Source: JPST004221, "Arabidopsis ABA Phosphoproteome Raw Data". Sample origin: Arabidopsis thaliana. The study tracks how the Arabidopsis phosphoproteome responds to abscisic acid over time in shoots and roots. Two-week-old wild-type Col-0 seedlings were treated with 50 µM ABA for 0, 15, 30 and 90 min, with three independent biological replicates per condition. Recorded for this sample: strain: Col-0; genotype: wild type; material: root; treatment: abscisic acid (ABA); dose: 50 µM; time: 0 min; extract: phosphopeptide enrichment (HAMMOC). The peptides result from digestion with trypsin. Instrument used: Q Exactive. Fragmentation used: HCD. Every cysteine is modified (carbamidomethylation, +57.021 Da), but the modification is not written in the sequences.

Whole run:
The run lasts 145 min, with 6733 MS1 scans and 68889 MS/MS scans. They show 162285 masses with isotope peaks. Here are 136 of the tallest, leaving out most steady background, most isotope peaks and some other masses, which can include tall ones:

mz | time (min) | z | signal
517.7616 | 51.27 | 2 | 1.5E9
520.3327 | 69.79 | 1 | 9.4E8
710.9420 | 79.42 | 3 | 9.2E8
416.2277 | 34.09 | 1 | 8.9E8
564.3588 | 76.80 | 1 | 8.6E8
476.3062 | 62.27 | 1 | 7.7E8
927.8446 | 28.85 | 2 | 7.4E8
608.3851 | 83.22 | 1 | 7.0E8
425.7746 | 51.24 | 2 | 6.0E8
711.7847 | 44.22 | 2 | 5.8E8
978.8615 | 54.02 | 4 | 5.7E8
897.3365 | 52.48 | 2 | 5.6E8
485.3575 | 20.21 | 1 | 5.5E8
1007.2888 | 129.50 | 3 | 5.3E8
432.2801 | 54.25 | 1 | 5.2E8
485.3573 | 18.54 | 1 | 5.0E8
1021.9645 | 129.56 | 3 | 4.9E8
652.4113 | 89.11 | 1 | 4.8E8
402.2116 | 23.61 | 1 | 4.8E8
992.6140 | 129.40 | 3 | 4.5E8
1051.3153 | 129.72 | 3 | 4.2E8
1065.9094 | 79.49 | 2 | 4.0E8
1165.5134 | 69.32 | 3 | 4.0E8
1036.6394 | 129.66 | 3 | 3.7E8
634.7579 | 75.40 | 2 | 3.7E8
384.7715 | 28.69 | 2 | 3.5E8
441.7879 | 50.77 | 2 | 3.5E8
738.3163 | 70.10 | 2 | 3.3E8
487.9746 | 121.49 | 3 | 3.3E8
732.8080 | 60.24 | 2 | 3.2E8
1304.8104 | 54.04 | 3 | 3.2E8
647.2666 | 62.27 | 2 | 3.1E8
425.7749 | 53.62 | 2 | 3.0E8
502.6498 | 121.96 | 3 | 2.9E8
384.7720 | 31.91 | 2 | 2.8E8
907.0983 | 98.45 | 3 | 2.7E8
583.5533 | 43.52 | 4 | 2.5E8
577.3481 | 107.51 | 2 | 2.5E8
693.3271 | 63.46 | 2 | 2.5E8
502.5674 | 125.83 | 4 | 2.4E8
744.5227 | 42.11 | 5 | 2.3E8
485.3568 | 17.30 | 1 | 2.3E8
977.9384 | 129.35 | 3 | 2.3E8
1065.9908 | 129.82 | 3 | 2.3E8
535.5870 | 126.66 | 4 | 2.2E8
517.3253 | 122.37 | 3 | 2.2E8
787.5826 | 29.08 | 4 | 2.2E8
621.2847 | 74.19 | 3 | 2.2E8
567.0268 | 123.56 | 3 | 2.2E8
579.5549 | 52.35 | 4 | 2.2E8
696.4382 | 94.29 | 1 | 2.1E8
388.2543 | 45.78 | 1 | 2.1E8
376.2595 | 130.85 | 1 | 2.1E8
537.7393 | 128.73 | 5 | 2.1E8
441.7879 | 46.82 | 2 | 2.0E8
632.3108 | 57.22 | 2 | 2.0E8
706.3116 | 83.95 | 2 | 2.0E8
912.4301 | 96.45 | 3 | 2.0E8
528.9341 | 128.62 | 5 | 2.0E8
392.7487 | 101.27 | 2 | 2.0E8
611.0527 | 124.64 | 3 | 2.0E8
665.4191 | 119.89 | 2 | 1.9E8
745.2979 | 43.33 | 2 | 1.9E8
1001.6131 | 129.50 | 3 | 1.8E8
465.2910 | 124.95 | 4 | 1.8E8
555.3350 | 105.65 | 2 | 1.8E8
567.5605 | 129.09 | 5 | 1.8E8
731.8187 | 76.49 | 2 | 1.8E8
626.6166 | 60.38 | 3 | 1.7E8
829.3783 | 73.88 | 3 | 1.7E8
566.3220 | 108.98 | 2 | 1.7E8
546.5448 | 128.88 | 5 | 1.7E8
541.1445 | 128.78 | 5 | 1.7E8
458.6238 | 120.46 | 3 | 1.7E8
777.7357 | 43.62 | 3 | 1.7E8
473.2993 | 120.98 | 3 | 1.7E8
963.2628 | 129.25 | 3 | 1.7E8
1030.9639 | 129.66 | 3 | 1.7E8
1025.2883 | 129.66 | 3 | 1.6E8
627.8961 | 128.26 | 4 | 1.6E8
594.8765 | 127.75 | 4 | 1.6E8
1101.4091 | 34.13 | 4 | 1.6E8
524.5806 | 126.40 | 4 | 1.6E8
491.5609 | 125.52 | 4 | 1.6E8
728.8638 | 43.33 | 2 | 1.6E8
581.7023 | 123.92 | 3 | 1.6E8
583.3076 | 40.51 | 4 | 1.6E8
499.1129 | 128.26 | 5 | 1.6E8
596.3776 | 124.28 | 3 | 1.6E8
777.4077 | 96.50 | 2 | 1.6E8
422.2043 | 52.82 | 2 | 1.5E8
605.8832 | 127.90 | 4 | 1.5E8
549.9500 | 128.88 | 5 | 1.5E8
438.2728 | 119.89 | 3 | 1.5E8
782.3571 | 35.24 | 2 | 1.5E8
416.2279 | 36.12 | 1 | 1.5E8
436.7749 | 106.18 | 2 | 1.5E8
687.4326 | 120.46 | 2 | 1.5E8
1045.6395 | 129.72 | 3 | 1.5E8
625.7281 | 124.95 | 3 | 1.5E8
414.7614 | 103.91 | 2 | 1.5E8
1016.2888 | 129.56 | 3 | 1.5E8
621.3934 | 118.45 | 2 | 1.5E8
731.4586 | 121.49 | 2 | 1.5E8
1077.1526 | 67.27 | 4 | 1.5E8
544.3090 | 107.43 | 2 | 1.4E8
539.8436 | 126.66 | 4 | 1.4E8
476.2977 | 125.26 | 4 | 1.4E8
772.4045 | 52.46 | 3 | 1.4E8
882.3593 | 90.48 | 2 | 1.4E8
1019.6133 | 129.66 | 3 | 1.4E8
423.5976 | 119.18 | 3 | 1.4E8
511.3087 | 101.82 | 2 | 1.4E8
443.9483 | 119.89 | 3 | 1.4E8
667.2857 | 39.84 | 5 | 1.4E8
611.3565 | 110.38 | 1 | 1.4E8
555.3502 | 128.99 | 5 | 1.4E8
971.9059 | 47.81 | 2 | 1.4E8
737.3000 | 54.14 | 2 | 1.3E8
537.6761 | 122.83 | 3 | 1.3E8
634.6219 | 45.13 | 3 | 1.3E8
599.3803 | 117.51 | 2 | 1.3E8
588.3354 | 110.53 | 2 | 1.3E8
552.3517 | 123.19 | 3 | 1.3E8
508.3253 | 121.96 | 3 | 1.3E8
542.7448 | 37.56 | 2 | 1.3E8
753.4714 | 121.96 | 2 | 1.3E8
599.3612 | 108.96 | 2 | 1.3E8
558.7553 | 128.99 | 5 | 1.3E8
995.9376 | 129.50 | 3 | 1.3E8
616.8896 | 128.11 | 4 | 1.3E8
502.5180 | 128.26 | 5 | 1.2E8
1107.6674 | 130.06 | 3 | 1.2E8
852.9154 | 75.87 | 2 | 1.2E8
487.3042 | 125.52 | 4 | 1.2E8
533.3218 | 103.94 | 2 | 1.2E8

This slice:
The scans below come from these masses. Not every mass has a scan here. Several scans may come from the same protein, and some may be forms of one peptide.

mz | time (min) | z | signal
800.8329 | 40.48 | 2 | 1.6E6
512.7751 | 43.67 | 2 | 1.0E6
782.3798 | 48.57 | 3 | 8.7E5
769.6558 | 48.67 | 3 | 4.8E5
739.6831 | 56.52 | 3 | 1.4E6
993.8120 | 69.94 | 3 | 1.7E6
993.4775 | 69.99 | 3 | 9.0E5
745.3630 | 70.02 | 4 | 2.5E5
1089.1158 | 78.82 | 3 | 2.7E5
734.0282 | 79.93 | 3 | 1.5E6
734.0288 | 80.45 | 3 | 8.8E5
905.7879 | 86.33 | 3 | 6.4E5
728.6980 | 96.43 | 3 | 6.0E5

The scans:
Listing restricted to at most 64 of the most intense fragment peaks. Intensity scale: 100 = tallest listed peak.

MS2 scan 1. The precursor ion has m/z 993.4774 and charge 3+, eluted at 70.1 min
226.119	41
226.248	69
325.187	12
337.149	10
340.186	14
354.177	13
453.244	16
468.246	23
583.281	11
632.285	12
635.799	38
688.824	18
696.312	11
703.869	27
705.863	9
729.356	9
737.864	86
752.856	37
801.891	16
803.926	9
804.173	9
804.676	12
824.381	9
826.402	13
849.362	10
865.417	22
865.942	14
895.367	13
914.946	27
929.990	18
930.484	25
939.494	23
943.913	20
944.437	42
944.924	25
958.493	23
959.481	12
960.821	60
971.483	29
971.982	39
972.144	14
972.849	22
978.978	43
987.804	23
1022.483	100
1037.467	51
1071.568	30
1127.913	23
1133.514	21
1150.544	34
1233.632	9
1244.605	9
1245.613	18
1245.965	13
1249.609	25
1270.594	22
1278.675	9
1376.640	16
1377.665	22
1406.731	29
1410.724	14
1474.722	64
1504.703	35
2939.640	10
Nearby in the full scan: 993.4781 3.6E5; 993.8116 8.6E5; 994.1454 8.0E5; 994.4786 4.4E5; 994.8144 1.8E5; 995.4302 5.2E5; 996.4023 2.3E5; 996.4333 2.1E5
Best hit: RIS(+79.97)EDKDIPLEQPQVQPTSM(+15.99)SDLQK (fairly confident)
Protein: Myosin-2 (VIII-2, F4K0A6)
Peak labels: y9+ (1022.483) | y13++ (737.864) | y13+ (1474.722) | parent-H3PO4+++ (960.821) | b8+ (1037.467) | b16++ (978.978) | internal-QP (226.119) | y17++ M+1 (971.982) | b12++ (752.856) | b12+ (1504.703) | y10+ (1150.544) | y17++ (971.483) | b12-H3PO4+ (1406.731) | b12-H3PO4++ (703.869) | b15++ (914.946) | b16-H3PO4++ M+1 (930.484) | y11+ (1249.609) | b8-H3PO4+ (939.494) | internal-PLEQ (468.246) | parent-NH3+++ (987.804) | b14++ (865.417) | y12+ (1377.665) | y10-NH3+ (1133.514) | b16-H3PO4++ (929.990) | b11++ (688.824) | internal-QPQV (453.244) | y14++ (801.891) | b11+ (1376.640) | internal-PLE (340.186) | y13-CH4SO+ (1410.724) | parent-CH4SO+++ (972.144) | internal-QPQ (354.177) | b7-H3PO4+ (826.402) | internal-PQV (325.187) | b5-H3PO4+ (583.281) | y7+ (824.381) | y13-NH3++ (729.356) | y13-CH4SO++ (705.863) | b11-H3PO4+ (1278.675)

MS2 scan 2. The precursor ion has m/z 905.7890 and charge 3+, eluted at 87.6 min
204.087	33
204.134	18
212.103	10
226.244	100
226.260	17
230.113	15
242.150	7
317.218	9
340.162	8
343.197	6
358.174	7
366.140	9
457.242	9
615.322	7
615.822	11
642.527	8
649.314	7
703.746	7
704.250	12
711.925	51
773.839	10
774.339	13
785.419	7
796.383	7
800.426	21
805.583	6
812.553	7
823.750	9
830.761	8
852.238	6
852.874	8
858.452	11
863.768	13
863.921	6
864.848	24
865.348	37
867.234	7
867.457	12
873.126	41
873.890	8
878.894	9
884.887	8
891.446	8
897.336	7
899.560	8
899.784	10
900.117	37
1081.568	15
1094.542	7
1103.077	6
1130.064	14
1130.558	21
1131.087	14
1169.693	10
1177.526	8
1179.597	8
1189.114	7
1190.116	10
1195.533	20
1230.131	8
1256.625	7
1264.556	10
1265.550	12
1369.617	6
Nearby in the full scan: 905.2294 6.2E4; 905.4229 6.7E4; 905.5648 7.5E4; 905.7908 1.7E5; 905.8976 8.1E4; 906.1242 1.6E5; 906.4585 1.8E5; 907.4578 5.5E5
Best hit: GATQVGTSHDATS(+79.97)PRPSIQLNSLLGK (leaning); GATQVGTS(+79.97)HDATSPRPSIQLNSLLGK (doubtful)
Protein: MLO-like protein 15 (MLO15, O80580)
Peak labels under the best match: y13++ (711.925) | parent-H3PO4+++ (873.126) | parent-NH3+++ (900.117) | y21++ M+1 (1130.558) | b13-H3PO4+ (1195.533) | y2+ (204.134) | b3+ (230.113) | y21++ (1130.064) | b15++ M+1 (774.339) | y11+ (1169.693) | b3-H2O+ (212.103) | parent-H2O+++ (899.784) | b15++ (773.839) | y3+ (317.218) | b5+ (457.242) | b4-H2O+ (340.162) | y22++ (1179.597) | b4+ (358.174) | b24++ (1256.625) | b22-H3PO4++ (1094.542)

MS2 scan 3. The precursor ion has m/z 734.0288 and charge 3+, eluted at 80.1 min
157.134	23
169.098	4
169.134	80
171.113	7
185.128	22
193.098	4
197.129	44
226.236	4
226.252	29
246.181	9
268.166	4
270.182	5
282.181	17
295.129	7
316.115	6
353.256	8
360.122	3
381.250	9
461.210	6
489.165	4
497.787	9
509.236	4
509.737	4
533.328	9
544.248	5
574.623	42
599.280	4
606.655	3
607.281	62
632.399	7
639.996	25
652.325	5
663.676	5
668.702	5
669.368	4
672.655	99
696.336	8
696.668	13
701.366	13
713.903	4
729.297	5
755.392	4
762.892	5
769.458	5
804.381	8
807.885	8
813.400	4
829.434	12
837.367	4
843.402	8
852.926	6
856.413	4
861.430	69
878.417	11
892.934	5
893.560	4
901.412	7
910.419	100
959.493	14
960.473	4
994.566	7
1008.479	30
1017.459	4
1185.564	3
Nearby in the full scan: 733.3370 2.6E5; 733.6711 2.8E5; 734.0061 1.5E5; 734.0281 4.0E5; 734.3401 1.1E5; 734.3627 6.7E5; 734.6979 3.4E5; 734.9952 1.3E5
Best hit: LAPVPDM(+15.99)EGIS(+79.97)PQHVSTVVK (fairly confident)
Protein: Probable LRR receptor-like serine/threonine-protein kinase At1g06840 (At1g06840, C0LGD7)
Peak labels: y16++ (910.419) | y18+++ (672.655) | y16-H3PO4++ (861.430) | y18++ (1008.479) | a2+ (157.134) | b2+ (185.128) | b3+ (282.181) | y18-H3PO4++ (959.493) | parent-H3PO4+++ (701.366) | y19+++ M+1 (696.668) | y16-CH4SO++ (878.417) | y9++ (497.787) | y5+ (533.328) | b4+ (381.250) | y2+ (246.181) | a4+ (353.256) | y19+++ (696.336) | y14++ (804.381) | y9+ (994.566) | y16-H2O++ (901.412) | y6+ (632.399) | y7+ (769.458) | internal-PDM(+15.99)E (489.165) | y14-H3PO4++ (755.392) | internal-APV (268.166) | internal-PDM(+15.99) (360.122)

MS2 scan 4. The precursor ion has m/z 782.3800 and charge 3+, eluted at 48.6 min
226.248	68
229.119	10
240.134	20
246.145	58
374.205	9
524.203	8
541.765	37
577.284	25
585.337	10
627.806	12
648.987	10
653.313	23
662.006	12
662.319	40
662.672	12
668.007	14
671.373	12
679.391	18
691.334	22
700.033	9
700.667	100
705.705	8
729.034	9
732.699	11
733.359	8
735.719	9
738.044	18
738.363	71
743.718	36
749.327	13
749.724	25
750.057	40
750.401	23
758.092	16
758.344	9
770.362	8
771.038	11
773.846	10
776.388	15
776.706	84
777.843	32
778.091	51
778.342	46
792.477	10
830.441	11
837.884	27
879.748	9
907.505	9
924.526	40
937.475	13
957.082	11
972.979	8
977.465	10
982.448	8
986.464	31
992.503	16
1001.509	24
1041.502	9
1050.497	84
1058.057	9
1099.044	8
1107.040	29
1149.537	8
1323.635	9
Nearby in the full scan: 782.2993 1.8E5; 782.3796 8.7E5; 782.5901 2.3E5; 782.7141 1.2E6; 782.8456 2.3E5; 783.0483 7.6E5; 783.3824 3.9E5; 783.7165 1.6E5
Best hit: KGATQVGTSHDATS(+79.97)PRPSIQLN (fairly confident)
Protein: MLO-like protein 15 (MLO15, O80580)
Peak labels: parent-NH3+++ (776.706) | b20++ (1050.497) | y2+ (246.145) | y8+ (924.526) | b14-H3PO4++ (662.319) | parent-H3PO4+++ M+1 (750.057) | b11++ (541.765) | b19++ (986.464) | b21++ (1107.040) | b16++ (837.884) | parent-H3PO4+++ (749.724) | b12++ (577.284) | b20-H3PO4++ (1001.509) | b3-NH3+ (240.134) | internal-PRPSIQ (679.391) | b19-H3PO4++ (937.475) | b13++ (627.806) | y6+ (671.373) | b9+ (830.441) | b6+ (585.337) | b19-H2O++ (977.465) | y2-NH3+ (229.119) | y13++ (758.344) | y8-NH3+ (907.505) | b21-H3PO4++ (1058.057) | b14-H3PO4+ (1323.635) | y3+ (374.205)

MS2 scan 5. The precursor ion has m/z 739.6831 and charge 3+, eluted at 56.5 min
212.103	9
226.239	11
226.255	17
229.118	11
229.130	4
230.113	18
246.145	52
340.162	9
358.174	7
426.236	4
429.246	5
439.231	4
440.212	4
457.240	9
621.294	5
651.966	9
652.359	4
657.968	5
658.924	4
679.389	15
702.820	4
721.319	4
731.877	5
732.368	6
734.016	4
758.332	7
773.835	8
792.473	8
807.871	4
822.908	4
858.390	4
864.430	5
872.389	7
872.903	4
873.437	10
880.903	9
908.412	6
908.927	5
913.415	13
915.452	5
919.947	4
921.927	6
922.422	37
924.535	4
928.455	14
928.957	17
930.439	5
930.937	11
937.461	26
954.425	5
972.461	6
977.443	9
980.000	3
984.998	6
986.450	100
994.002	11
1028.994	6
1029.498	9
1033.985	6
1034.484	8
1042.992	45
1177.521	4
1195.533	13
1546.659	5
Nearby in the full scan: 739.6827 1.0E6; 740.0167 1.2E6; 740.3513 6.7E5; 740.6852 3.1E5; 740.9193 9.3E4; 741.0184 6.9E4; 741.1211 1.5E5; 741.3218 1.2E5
Compared with scan 4, this peptide measures about 128.09 Da lighter. Recurring here: scan 4's y2+. Shifted by that mass, divided by the ion's charge: that scan's b6+ to 457.240 (b5+ here), b16++ to 773.835 (b15++ here), b19++ to 922.422 (b18++ here), b20++ to 986.450 (b19++ here), b21++ to 1042.992 (b20++ here).
Best hit: GATQVGTSHDATS(+79.97)PRPSIQLN (leaning); GATQVGTSHDAT(+79.97)SPRPSIQLN (doubtful)
Protein: MLO-like protein 15 (MLO15, O80580)
Peak labels under the best match: b19++ (986.450) | y2+ (246.145) | b20++ (1042.992) | b18++ (922.422) | b19-H3PO4++ (937.461) | b3+ (230.113) | internal-PRPSIQ (679.389) | b13-H3PO4+ (1195.533) | b18-H2O++ (913.415) | y2-NH3+ (229.118) | b20-H3PO4++ (994.002) | y17++ M+1 (930.937) | b18-H3PO4++ (873.437) | b5+ (457.240) | b3-H2O+ (212.103) | b19-H2O++ (977.443) | b4-H2O+ (340.162) | y16++ (880.903) | b15++ (773.835) | b20-NH3++ (1034.484) | y16-NH3++ (872.389) | b4+ (358.174) | y17-NH3++ (921.927) | b20-H2O++ (1033.985) | y17++ (930.439) | a5+ (429.246) | b15+ (1546.659) | b10+ (954.425) | b5-H2O+ (439.231) | internal-PSIQ (426.236) | b5-NH3+ (440.212)

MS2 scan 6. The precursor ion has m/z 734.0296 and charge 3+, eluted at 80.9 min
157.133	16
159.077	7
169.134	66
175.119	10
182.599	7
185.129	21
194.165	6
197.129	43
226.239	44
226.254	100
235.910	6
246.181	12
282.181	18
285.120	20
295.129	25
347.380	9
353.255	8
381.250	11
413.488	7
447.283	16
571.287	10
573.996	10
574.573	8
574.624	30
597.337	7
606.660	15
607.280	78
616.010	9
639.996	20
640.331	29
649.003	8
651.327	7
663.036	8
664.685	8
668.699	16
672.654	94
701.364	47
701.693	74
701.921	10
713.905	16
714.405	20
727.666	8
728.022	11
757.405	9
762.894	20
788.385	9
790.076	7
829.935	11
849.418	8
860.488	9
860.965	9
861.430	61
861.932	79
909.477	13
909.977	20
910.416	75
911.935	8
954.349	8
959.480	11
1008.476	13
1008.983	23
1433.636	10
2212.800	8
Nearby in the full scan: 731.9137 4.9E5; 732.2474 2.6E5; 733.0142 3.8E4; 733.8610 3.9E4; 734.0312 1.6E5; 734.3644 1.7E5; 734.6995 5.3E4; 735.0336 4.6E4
Same precursor as scan 3. A modification may sit on another residue here, which would move the fragments between the two sites. Recurring here: scan 3's b2+, b3+, b4+, y2+, y16++, y18++ and y18+++.
Best hit: LAPVPDM(+15.99)EGISPQHVS(+79.97)TVVK (tentative); LAPVPDM(+15.99)EGIS(+79.97)PQHVSTVVK (doubtful); LAPVPDM(+15.99)EGISPQHVST(+79.97)VVK (doubtful)
Protein: Probable LRR receptor-like serine/threonine-protein kinase At1g06840 (At1g06840, C0LGD7)
Peak labels under the best match: y18+++ (672.654) | y16-H3PO4++ M+1 (861.932) | y16++ (910.416) | parent-H3PO4+++ M+1 (701.693) | y16-H3PO4++ (861.430) | parent-H3PO4+++ (701.364) | y18++ M+1 (1008.983) | b2+ (185.129) | b3+ (282.181) | a2+ (157.133) | y18++ (1008.476) | y2+ (246.181) | b4+ (381.250) | y8-H2O+ (959.480) | parent-H2O+++ (728.022) | a4+ (353.255) | y7+ (849.418)

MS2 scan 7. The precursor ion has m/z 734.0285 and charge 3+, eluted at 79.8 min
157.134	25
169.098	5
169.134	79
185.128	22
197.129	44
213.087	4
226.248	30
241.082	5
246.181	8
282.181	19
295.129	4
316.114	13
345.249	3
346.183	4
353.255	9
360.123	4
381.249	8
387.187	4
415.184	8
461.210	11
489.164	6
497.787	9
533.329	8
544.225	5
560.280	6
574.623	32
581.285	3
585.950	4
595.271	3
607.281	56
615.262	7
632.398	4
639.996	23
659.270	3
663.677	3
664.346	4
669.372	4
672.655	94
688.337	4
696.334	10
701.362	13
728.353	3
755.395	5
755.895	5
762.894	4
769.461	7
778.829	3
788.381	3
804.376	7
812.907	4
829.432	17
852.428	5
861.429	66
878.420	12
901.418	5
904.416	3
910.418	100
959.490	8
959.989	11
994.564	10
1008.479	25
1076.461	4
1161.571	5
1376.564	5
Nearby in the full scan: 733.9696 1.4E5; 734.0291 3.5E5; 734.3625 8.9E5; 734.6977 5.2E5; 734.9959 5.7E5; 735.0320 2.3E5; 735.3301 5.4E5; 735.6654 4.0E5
The same precursor as scan 3 and at about the same time. The peaks in common include that scan's y7+, y9+, y9++, y14++, y16++, y18++, y18+++ and y19+++.
Best hit: LAPVPDM(+15.99)EGIS(+79.97)PQHVSTVVK (confident)
Protein: Probable LRR receptor-like serine/threonine-protein kinase At1g06840 (At1g06840, C0LGD7)
Peak labels: y16++ (910.418) | y18+++ (672.655) | y16-H3PO4++ (861.429) | y18++ (1008.479) | a2+ (157.134) | b2+ (185.128) | b3+ (282.181) | y16-CH4SO++ (878.420) | y18-H3PO4++ M+1 (959.989) | y9+ (994.564) | y19+++ (696.334) | y9++ (497.787) | a4+ (353.255) | y5+ (533.329) | y18-H3PO4++ (959.490) | b4+ (381.249) | y2+ (246.181) | y14++ (804.376) | y7+ (769.461) | internal-PDM(+15.99)E (489.164) | y10+ (1161.571) | y14-H3PO4++ M+1 (755.895) | y14-H3PO4++ (755.395) | y16-H2O++ (901.418) | y6+ (632.398) | internal-PDM(+15.99) (360.123) | y15-H3PO4++ (812.907) | parent-NH3+++ (728.353) | y10++ (581.285) | internal-PDM(+15.99)EGI (659.270) | y3+ (345.249)

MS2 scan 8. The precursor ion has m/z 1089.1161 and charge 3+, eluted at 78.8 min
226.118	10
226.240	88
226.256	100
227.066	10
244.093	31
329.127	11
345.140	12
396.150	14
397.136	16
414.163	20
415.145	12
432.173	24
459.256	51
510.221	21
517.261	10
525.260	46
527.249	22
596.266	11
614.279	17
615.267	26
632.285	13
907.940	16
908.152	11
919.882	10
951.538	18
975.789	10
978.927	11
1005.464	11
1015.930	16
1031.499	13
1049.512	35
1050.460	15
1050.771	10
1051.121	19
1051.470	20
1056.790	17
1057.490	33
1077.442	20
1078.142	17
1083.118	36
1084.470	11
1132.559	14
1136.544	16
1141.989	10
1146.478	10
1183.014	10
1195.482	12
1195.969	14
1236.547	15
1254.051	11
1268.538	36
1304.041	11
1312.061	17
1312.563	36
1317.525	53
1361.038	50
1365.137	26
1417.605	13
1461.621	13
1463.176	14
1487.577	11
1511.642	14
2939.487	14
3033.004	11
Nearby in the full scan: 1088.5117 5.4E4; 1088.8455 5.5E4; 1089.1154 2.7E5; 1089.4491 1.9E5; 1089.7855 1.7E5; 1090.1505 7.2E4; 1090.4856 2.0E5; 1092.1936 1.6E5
Best hit: QDTSISPFGYDSEDTM(+15.99)STGT(+79.97)PGVRT(+79.97)PTNK (tentative); QDTSISPFGYDSEDTM(+15.99)S(+79.97)TGTPGVRT(+79.97)PTNK (doubtful); QDTSISPFGYDSEDTM(+15.99)ST(+79.97)GTPGVRT(+79.97)PTNK (doubtful)
Protein: Myosin-2 (VIII-2, F4K0A6)
Peak labels under the best match: y23++ (1317.525) | y4+ (459.256) | y24++ (1361.038) | y9++ (525.260) | y23-H3PO4++ (1268.538) | y24-H3PO4++ M+1 (1312.563) | parent-H2O+++ (1083.118) | y9+ (1049.512) | b2+ (244.093) | b6-NH3+ (615.267) | b4+ (432.173) | b5-H2O+ (527.249) | b4-H2O+ (414.163) | y9-H3PO4+ (951.538) | b6-H2O+ (614.279) | y24-H3PO4++ (1312.061) | y10-H3PO4+ (1132.559) | y27++ (1511.642) | y9-H2O+ (1031.499) | b6+ (632.285) | b3+ (345.140) | b4-NH3+ (415.145) | y21++ (1195.482) | y18-H3PO4++ (978.927) | y16++ (919.882) | b2-NH3+ (227.066) | y21-H3PO4++ (1146.478)

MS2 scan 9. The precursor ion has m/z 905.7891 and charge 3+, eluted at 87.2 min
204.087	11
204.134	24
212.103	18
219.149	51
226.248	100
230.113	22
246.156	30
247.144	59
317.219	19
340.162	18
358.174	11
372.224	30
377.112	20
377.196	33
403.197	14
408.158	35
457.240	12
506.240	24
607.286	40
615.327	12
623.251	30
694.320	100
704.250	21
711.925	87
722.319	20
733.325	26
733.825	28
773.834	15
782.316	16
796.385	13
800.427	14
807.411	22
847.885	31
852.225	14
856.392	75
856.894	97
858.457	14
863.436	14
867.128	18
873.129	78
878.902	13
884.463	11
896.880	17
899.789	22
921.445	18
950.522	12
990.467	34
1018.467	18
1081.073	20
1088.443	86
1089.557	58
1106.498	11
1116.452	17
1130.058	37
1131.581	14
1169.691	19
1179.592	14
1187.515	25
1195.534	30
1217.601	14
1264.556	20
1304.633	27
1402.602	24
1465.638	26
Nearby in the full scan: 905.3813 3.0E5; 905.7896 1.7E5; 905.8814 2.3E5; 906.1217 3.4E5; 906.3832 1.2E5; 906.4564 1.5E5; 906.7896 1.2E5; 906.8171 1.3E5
Best hit: GATQVGTSHDATS(+79.97)PRPSIQLNSLLGK (leaning); GATQVGTS(+79.97)HDATSPRPSIQLNSLLGK (doubtful)
Protein: MLO-like protein 15 (MLO15, O80580)
Peak labels under the best match: y13++ (711.925) | parent-H3PO4+++ (873.129) | y21++ (1130.058) | b13-H3PO4+ (1195.534) | y2+ (204.134) | b3+ (230.113) | parent-H2O+++ (899.789) | y21-H3PO4++ (1081.073) | y11+ (1169.691) | y3+ (317.219) | b3-H2O+ (212.103) | b4-H2O+ (340.162) | b15++ (773.834) | y22++ (1179.592) | b5+ (457.240) | b4+ (358.174)

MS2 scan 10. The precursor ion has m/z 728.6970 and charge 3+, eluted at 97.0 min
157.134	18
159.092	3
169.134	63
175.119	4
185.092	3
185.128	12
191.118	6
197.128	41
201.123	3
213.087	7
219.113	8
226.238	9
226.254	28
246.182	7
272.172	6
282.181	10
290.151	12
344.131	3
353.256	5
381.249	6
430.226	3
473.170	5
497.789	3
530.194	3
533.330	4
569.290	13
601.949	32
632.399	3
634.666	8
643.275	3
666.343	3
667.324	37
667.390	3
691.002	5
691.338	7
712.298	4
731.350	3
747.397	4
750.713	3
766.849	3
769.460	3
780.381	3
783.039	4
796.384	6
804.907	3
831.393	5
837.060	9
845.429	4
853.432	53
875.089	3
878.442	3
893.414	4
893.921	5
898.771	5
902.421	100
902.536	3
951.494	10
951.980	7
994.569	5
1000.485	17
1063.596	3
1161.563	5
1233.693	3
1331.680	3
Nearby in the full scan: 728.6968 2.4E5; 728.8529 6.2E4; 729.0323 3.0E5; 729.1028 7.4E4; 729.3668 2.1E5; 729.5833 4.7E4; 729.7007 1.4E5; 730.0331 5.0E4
Relative to scan 7, the neutral mass is about 15.99 Da lighter. Shared peaks include scan 7's b4+, y2+, y5+, y6+, y7+, y9+, y9++ and y10+. Moved by the same mass, divided by the ion's charge: scan 7's y14++ to 796.384, y16++ to 902.421, y18++ to 1000.485, y18+++ to 667.324, y19+++ to 691.002.
Best hit: LAPVPDMEGIS(+79.97)PQHVSTVVK (confident)
Protein: Probable LRR receptor-like serine/threonine-protein kinase At1g06840 (At1g06840, C0LGD7)
Peak labels: y16++ (902.421) | internal-PV-CO (169.134) | y16-H3PO4++ (853.432) | internal-PV (197.128) | y18+++ (667.324) | a2+ (157.134) | y18++ (1000.485) | b2+ (185.128) | b3+ (282.181) | y18-H3PO4++ (951.494) | y2+ (246.182) | y19+++ M+1 (691.338) | internal-PD (213.087) | b4+ (381.249) | y14++ (796.384) | y9+ (994.569) | internal-PDME (473.170) | y10+ (1161.563) | a4+ (353.256) | y16-NH3++ (893.921) | y19+++ (691.002) | y14-H3PO4++ (747.397) | y16-H2O++ (893.414) | y5+ (533.330) | internal-PDMEGI (643.275) | y12++ (666.343) | y6+ (632.399) | y9++ (497.789) | internal-PD-CO (185.092) | y10-H3PO4+ (1063.596) | y15-H3PO4++ (804.907) | internal-PDM (344.131) | y12+ (1331.680) | y12-H3PO4+ (1233.693) | internal-PDMEG (530.194) | internal-TV (201.123) | y7+ (769.460)

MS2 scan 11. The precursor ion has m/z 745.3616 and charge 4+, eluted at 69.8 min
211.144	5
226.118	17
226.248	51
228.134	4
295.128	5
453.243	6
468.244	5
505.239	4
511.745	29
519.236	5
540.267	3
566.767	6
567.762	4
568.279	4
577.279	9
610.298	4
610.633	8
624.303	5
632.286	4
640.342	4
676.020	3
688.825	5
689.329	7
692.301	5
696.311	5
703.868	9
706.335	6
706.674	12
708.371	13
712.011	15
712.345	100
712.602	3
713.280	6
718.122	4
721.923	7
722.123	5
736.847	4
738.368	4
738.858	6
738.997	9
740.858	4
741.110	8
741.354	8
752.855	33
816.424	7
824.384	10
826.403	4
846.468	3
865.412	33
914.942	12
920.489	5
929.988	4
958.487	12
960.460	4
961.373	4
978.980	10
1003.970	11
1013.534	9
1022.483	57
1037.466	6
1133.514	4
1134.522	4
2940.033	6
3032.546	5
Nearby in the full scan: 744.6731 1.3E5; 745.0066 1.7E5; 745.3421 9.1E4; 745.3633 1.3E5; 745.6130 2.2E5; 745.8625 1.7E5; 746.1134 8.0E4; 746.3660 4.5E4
Same neutral mass as scan 1, in a different charge state and at about the same time. Recurring here: scan 1's b8+, b11++, b12++, b14++, b15++, b16++, y7+ and y9+.
Best hit: RIS(+79.97)EDKDIPLEQPQVQPTSM(+15.99)SDLQK (fairly confident)
Protein: Myosin-2 (VIII-2, F4K0A6)
Peak labels: y9+ (1022.483) | b14++ (865.412) | b12++ (752.855) | y9++ (511.745) | internal-QP (226.118) | b15++ (914.942) | y9-CH4SO+ (958.487) | y7+ (824.384) | b16++ (978.980) | b14+++ (577.279) | b12-H3PO4++ (703.868) | parent-NH3++++ (741.110) | parent-NH3++++ M+1 (741.354) | b15+++ M+1 (610.633) | b14-H3PO4++ (816.424) | y12++ (689.329) | b8+ (1037.466) | internal-QPQV (453.243) | y10-H2O++ (566.767) | y24++++ (706.335) | b10++ (624.303) | internal-IP (211.144) | b8++ (519.236) | internal-PLEQ (468.244) | b11++ (688.825) | parent-H2O++++ (740.858) | b15+++ (610.298) | b7-H3PO4+ (826.403) | b9++ (567.762) | b16-H3PO4++ (929.988) | b9+ (1134.522) | y10-NH3+ (1133.514) | internal-QV (228.134)

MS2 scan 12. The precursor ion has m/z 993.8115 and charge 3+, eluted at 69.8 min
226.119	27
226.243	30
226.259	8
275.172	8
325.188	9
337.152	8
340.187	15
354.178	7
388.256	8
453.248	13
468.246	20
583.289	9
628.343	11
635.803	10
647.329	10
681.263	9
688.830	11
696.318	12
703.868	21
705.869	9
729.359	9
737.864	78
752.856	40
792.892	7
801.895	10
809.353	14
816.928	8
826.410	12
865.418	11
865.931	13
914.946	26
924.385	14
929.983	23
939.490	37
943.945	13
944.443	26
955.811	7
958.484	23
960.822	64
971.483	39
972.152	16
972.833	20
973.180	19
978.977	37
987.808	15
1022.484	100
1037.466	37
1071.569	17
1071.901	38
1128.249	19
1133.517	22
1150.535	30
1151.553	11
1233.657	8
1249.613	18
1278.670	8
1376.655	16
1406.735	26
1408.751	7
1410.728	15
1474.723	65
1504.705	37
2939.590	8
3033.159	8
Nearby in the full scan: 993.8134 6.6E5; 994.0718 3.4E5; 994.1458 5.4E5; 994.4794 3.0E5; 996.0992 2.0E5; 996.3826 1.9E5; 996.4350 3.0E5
Best hit: RIS(+79.97)EDKDIPLEQPQVQPTSM(+15.99)SDLQK as its M+1 isotope (fairly confident)
Protein: Myosin-2 (VIII-2, F4K0A6)
Peak labels: y9+ (1022.484) | y13++ (737.864) | y13+ (1474.723) | parent-H3PO4+++ (960.822) | b12++ (752.856) | y17++ (971.483) | b8-H3PO4+ (939.490) | b8+ (1037.466) | b12+ (1504.705) | b16++ (978.977) | y10+ (1150.535) | internal-QP (226.119) | b12-H3PO4+ (1406.735) | b15++ (914.946) | b16-H3PO4++ (929.983) | y9-CH4SO+ (958.484) | y10-NH3+ (1133.517) | b12-H3PO4++ (703.868) | internal-PLEQ (468.246) | y11+ (1249.613) | parent-CH4SO+++ (972.152) | b11+ (1376.655) | y13-CH4SO+ (1410.728) | internal-PLE (340.187) | parent-NH3+++ (987.808) | b6+ (809.353) | b7+ (924.385) | internal-QPQV (453.248) | b7-H3PO4+ (826.410) | b14++ (865.418) | b11++ (688.830) | y14++ (801.895) | y13-NH3++ (729.359) | b5+ (681.263) | internal-PQV (325.188) | b5-H3PO4+ (583.289) | y13-CH4SO++ (705.869) | y3+ (388.256) | y2+ (275.172) | b11-H3PO4+ (1278.670) | internal-QPQ (354.178) | y14-H2O++ (792.892)

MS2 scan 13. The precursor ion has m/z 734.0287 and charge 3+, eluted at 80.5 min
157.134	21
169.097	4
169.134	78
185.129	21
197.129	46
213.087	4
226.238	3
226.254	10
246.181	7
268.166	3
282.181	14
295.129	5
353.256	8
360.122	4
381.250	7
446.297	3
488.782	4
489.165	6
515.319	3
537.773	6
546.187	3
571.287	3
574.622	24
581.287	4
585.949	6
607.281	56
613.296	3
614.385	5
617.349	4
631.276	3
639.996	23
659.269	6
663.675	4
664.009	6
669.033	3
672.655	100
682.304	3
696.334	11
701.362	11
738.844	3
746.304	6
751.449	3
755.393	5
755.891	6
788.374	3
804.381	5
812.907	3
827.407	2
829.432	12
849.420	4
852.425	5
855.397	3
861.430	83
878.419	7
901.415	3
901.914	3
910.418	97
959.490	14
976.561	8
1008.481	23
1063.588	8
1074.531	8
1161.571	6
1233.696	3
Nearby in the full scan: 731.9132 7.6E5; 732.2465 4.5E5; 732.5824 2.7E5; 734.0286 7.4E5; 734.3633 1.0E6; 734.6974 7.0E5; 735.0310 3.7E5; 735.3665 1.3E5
The same precursor as scan 3 and at about the same time. A modification may sit on another residue here, which would move the fragments between the two sites. The peaks in common include scan 3's b3+, b4+, y2+, y14++, y16++, y18++, y18+++ and y19+++.
Best hit: LAPVPDM(+15.99)EGISPQHVS(+79.97)TVVK (fairly confident)
Protein: Probable LRR receptor-like serine/threonine-protein kinase At1g06840 (At1g06840, C0LGD7)
Peak labels: y18+++ (672.655) | y16++ (910.418) | y16-H3PO4++ (861.430) | internal-PV-CO (169.134) | internal-PV (197.129) | y18++ (1008.481) | b2+ (185.129) | a2+ (157.134) | b3+ (282.181) | y19+++ (696.334) | y9-H3PO4+ (976.561) | a4+ (353.256) | y9+ (1074.531) | y10-H3PO4+ (1063.588) | b4+ (381.250) | y16-CH4SO++ (878.419) | y2+ (246.181) | y14-H3PO4++ M+1 (755.891) | internal-PDM(+15.99)E (489.165) | internal-PDM(+15.99)EGI (659.269) | y9++ (537.773) | y10+ (1161.571) | y14-H3PO4++ (755.393) | y6-H3PO4+ (614.385) | y14++ (804.381) | y9-H3PO4++ (488.782) | y7+ (849.420) | y10++ (581.287) | y12-H3PO4++ (617.349) | internal-PDM(+15.99) (360.122) | internal-AP (169.097) | internal-PD (213.087) | internal-APV (268.166) | y15-H3PO4++ (812.907) | y5-H3PO4+ (515.319) | y16-NH3++ (901.914) | y12-H3PO4+ (1233.696) | internal-PDM(+15.99)EG (546.187) | y5+ (613.296) | y4+ (446.297) | y7-H3PO4+ (751.449) | y16-H2O++ (901.415)

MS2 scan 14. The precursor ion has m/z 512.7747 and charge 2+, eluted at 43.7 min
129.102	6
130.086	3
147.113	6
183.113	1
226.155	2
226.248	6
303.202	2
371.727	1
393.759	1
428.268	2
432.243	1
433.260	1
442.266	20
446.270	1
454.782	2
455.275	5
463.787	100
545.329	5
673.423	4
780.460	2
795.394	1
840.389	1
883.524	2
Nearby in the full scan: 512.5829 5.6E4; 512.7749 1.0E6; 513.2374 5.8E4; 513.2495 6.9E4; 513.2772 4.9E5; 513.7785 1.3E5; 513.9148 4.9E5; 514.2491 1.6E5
Best hit: AS(+79.97)LKIEGVK (confident)
Protein: Probable LRR receptor-like serine/threonine-protein kinase At1g06840 (At1g06840, C0LGD7)
Peak labels: parent-H3PO4++ (463.787) | y1-H2O+ (129.102) | y1+ (147.113) | y5+ (545.329) | y6+ (673.423) | y1-NH3+ (130.086) | b8-H3PO4+ (780.460) | y3+ (303.202) | y8-H3PO4++ (428.268) | y4+ (432.243) | y7++ (393.759)

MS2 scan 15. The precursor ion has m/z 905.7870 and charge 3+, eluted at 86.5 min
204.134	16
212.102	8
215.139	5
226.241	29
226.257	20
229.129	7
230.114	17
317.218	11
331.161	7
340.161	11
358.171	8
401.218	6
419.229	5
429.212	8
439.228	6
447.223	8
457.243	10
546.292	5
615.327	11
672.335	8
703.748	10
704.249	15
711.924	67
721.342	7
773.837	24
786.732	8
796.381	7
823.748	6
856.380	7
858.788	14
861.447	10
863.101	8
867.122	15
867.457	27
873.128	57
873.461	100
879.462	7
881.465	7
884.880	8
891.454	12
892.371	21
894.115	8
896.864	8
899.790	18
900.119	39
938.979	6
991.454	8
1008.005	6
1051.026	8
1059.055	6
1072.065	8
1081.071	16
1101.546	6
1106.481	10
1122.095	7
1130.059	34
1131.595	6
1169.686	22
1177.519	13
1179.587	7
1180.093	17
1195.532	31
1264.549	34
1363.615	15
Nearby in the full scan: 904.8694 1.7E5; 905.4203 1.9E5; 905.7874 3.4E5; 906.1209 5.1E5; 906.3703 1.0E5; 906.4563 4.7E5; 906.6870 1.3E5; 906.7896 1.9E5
Best hit: GATQVGTSHDATS(+79.97)PRPSIQLNSLLGK (fairly confident)
Protein: MLO-like protein 15 (MLO15, O80580)
Peak labels: parent-H3PO4+++ M+1 (873.461) | y13++ (711.924) | parent-H3PO4+++ (873.128) | parent-NH3+++ (900.119) | y21++ (1130.059) | b13-H3PO4+ (1195.532) | b15++ (773.837) | y11+ (1169.686) | parent-H2O+++ (899.790) | b3+ (230.114) | y22++ M+1 (1180.093) | y2+ (204.134) | y21-H3PO4++ (1081.071) | b4-H2O+ (340.161) | y3+ (317.218) | b5+ (457.243) | b4+ (358.171) | b3-H2O+ (212.102) | y24+++ (863.101) | y19++ (1051.026) | y16++ (881.465) | y22++ (1179.587) | y17++ (938.979) | b5-H2O+ (439.228) | y20++ (1101.546)
Probably mixed in: EIGFVSADVGLDADNCK/2 at m/z 905.42, with b4+ (447.223) | b5+ (546.292) | y9+ (991.454) | y10+ (1106.481) | y11+ (1177.519) | y12+ (1264.549) | y13+ (1363.615)

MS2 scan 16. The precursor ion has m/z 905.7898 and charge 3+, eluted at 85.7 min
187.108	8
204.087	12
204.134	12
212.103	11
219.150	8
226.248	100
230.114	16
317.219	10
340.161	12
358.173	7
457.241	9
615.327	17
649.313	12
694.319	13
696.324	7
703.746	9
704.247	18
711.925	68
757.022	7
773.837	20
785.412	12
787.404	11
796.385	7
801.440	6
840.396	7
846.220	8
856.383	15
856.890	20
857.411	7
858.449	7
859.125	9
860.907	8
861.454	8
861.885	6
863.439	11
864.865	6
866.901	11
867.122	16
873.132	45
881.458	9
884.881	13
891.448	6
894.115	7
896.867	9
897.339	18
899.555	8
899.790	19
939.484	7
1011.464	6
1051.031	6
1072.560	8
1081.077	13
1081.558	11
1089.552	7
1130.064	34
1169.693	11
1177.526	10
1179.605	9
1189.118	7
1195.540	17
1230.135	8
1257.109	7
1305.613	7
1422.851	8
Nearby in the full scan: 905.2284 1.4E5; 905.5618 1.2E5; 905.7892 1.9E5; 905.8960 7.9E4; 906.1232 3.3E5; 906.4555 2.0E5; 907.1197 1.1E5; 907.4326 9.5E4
Same precursor as scan 15. The peaks in common include that scan's y2+, y3+, y11+, y13++, y16++, y19++, y21++ and y22++.
Best hit: GATQVGTSHDATS(+79.97)PRPSIQLNSLLGK (fairly confident)
Protein: MLO-like protein 15 (MLO15, O80580)
Peak labels: y13++ (711.925) | parent-H3PO4+++ (873.132) | y21++ (1130.064) | b15++ (773.837) | parent-H2O+++ (899.790) | b13-H3PO4+ (1195.540) | b3+ (230.114) | y21-H3PO4++ (1081.077) | y2+ (204.134) | b4-H2O+ (340.161) | y11+ (1169.693) | b3-H2O+ (212.103) | y3+ (317.219) | y16++ (881.458) | b5+ (457.241) | y22++ (1179.605) | y2-NH3+ (187.108) | y13+ (1422.851) | b4+ (358.173) | y19++ (1051.031)

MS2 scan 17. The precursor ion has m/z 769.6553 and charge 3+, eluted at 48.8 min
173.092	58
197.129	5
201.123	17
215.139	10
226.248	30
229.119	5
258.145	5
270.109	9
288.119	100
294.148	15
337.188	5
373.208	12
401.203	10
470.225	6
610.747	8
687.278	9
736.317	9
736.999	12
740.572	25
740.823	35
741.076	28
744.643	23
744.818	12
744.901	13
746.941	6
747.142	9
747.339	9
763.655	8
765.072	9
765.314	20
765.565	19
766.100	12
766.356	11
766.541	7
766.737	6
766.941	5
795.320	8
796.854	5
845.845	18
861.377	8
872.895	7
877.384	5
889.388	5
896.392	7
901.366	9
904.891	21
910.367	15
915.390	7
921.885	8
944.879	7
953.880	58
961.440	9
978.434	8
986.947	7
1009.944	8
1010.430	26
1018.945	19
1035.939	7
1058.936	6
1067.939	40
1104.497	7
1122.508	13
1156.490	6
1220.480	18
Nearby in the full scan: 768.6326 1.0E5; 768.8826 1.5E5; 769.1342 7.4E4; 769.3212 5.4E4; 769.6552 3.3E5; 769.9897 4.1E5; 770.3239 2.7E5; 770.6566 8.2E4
Best hit: TADLSETMTHPSS(+79.97)SSNSSIM(+15.99)K (doubtful); TADLSETMTHPSSS(+79.97)SNSSIM(+15.99)K (doubtful); TADLSETMTHPSSSS(+79.97)NSSIM(+15.99)K (doubtful); TADLSETMTHPSSSSNS(+79.97)SIM(+15.99)K (doubtful)
Protein: Probable LRR receptor-like serine/threonine-protein kinase At1g06840 (At1g06840, C0LGD7), if the peptide is right
Peak labels under the best match: b3+ (288.119) | y17++ (953.880) | b2+ (173.092) | y19++ (1067.939) | y18++ (1010.430) | y17-H3PO4++ (904.891) | y19-H3PO4++ (1018.945) | y11+ (1220.480) | y15++ (845.845) | internal-LS (201.123) | y16++ (910.367) | y2+ (294.148) | y11-H3PO4+ (1122.508) | a4+ (373.208) | parent-H3PO4+++ (736.999) | b4+ (401.203) | y16-H2O++ (901.366) | b3-H2O+ (270.109) | y18-H3PO4++ (961.440) | y16-H3PO4++ (861.377) | parent-H2O+++ (763.655) | y17-CH4SO++ (921.885) | y11++ (610.747) | y14++ (795.320) | y19-CH4SO++ (1035.939) | y17-H2O++ (944.879) | y19-H2O++ (1058.936) | y11-CH4SO+ (1156.490) | b5-H2O+ (470.225) | internal-DL (229.119) | y15-H3PO4++ (796.854)

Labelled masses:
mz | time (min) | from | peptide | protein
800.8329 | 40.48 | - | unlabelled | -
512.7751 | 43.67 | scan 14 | AS(+79.97)LKIEGVK | At1g06840
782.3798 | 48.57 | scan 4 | KGATQVGTSHDATS(+79.97)PRPSIQLN | MLO15
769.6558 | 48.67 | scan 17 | TADLSETMTHPSS(+79.97)SSNSSIM(+15.99)K (only a guess) | At1g06840, if the peptide is right
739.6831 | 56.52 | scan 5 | GATQVGTSHDATS(+79.97)PRPSIQLN (site uncertain) | MLO15
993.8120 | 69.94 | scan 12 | RIS(+79.97)EDKDIPLEQPQVQPTSM(+15.99)SDLQK as its M+1 isotope | VIII-2
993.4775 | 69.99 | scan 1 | RIS(+79.97)EDKDIPLEQPQVQPTSM(+15.99)SDLQK | VIII-2
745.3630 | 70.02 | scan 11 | RIS(+79.97)EDKDIPLEQPQVQPTSM(+15.99)SDLQK | VIII-2
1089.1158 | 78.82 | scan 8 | QDTSISPFGYDSEDTM(+15.99)STGT(+79.97)PGVRT(+79.97)PTNK (site uncertain) | VIII-2
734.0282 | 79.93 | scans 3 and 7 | LAPVPDM(+15.99)EGIS(+79.97)PQHVSTVVK | At1g06840
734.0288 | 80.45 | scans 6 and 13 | LAPVPDM(+15.99)EGISPQHVS(+79.97)TVVK | At1g06840
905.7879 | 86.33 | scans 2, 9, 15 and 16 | GATQVGTSHDATS(+79.97)PRPSIQLNSLLGK | MLO15
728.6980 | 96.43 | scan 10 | LAPVPDMEGIS(+79.97)PQHVSTVVK | At1g06840

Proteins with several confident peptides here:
- Scans 1, 8, 11 and 12: 2 peptides of Myosin-2 (VIII-2, F4K0A6). These scans cover residues 985-1009 and 1084-1112 of its 1220 residues.
- Scans 2, 4, 5, 9, 15 and 16: 3 peptides of MLO-like protein 15 (MLO15, O80580). These scans cover residues 451-477 of its 496 residues.
- Scans 3, 6, 7, 10, 13 and 14: 2 peptides of Probable LRR receptor-like serine/threonine-protein kinase At1g06840 (At1g06840, C0LGD7). These scans cover residues 603-611 and 773-792 of its 953 residues. Scan 17 may belong here too.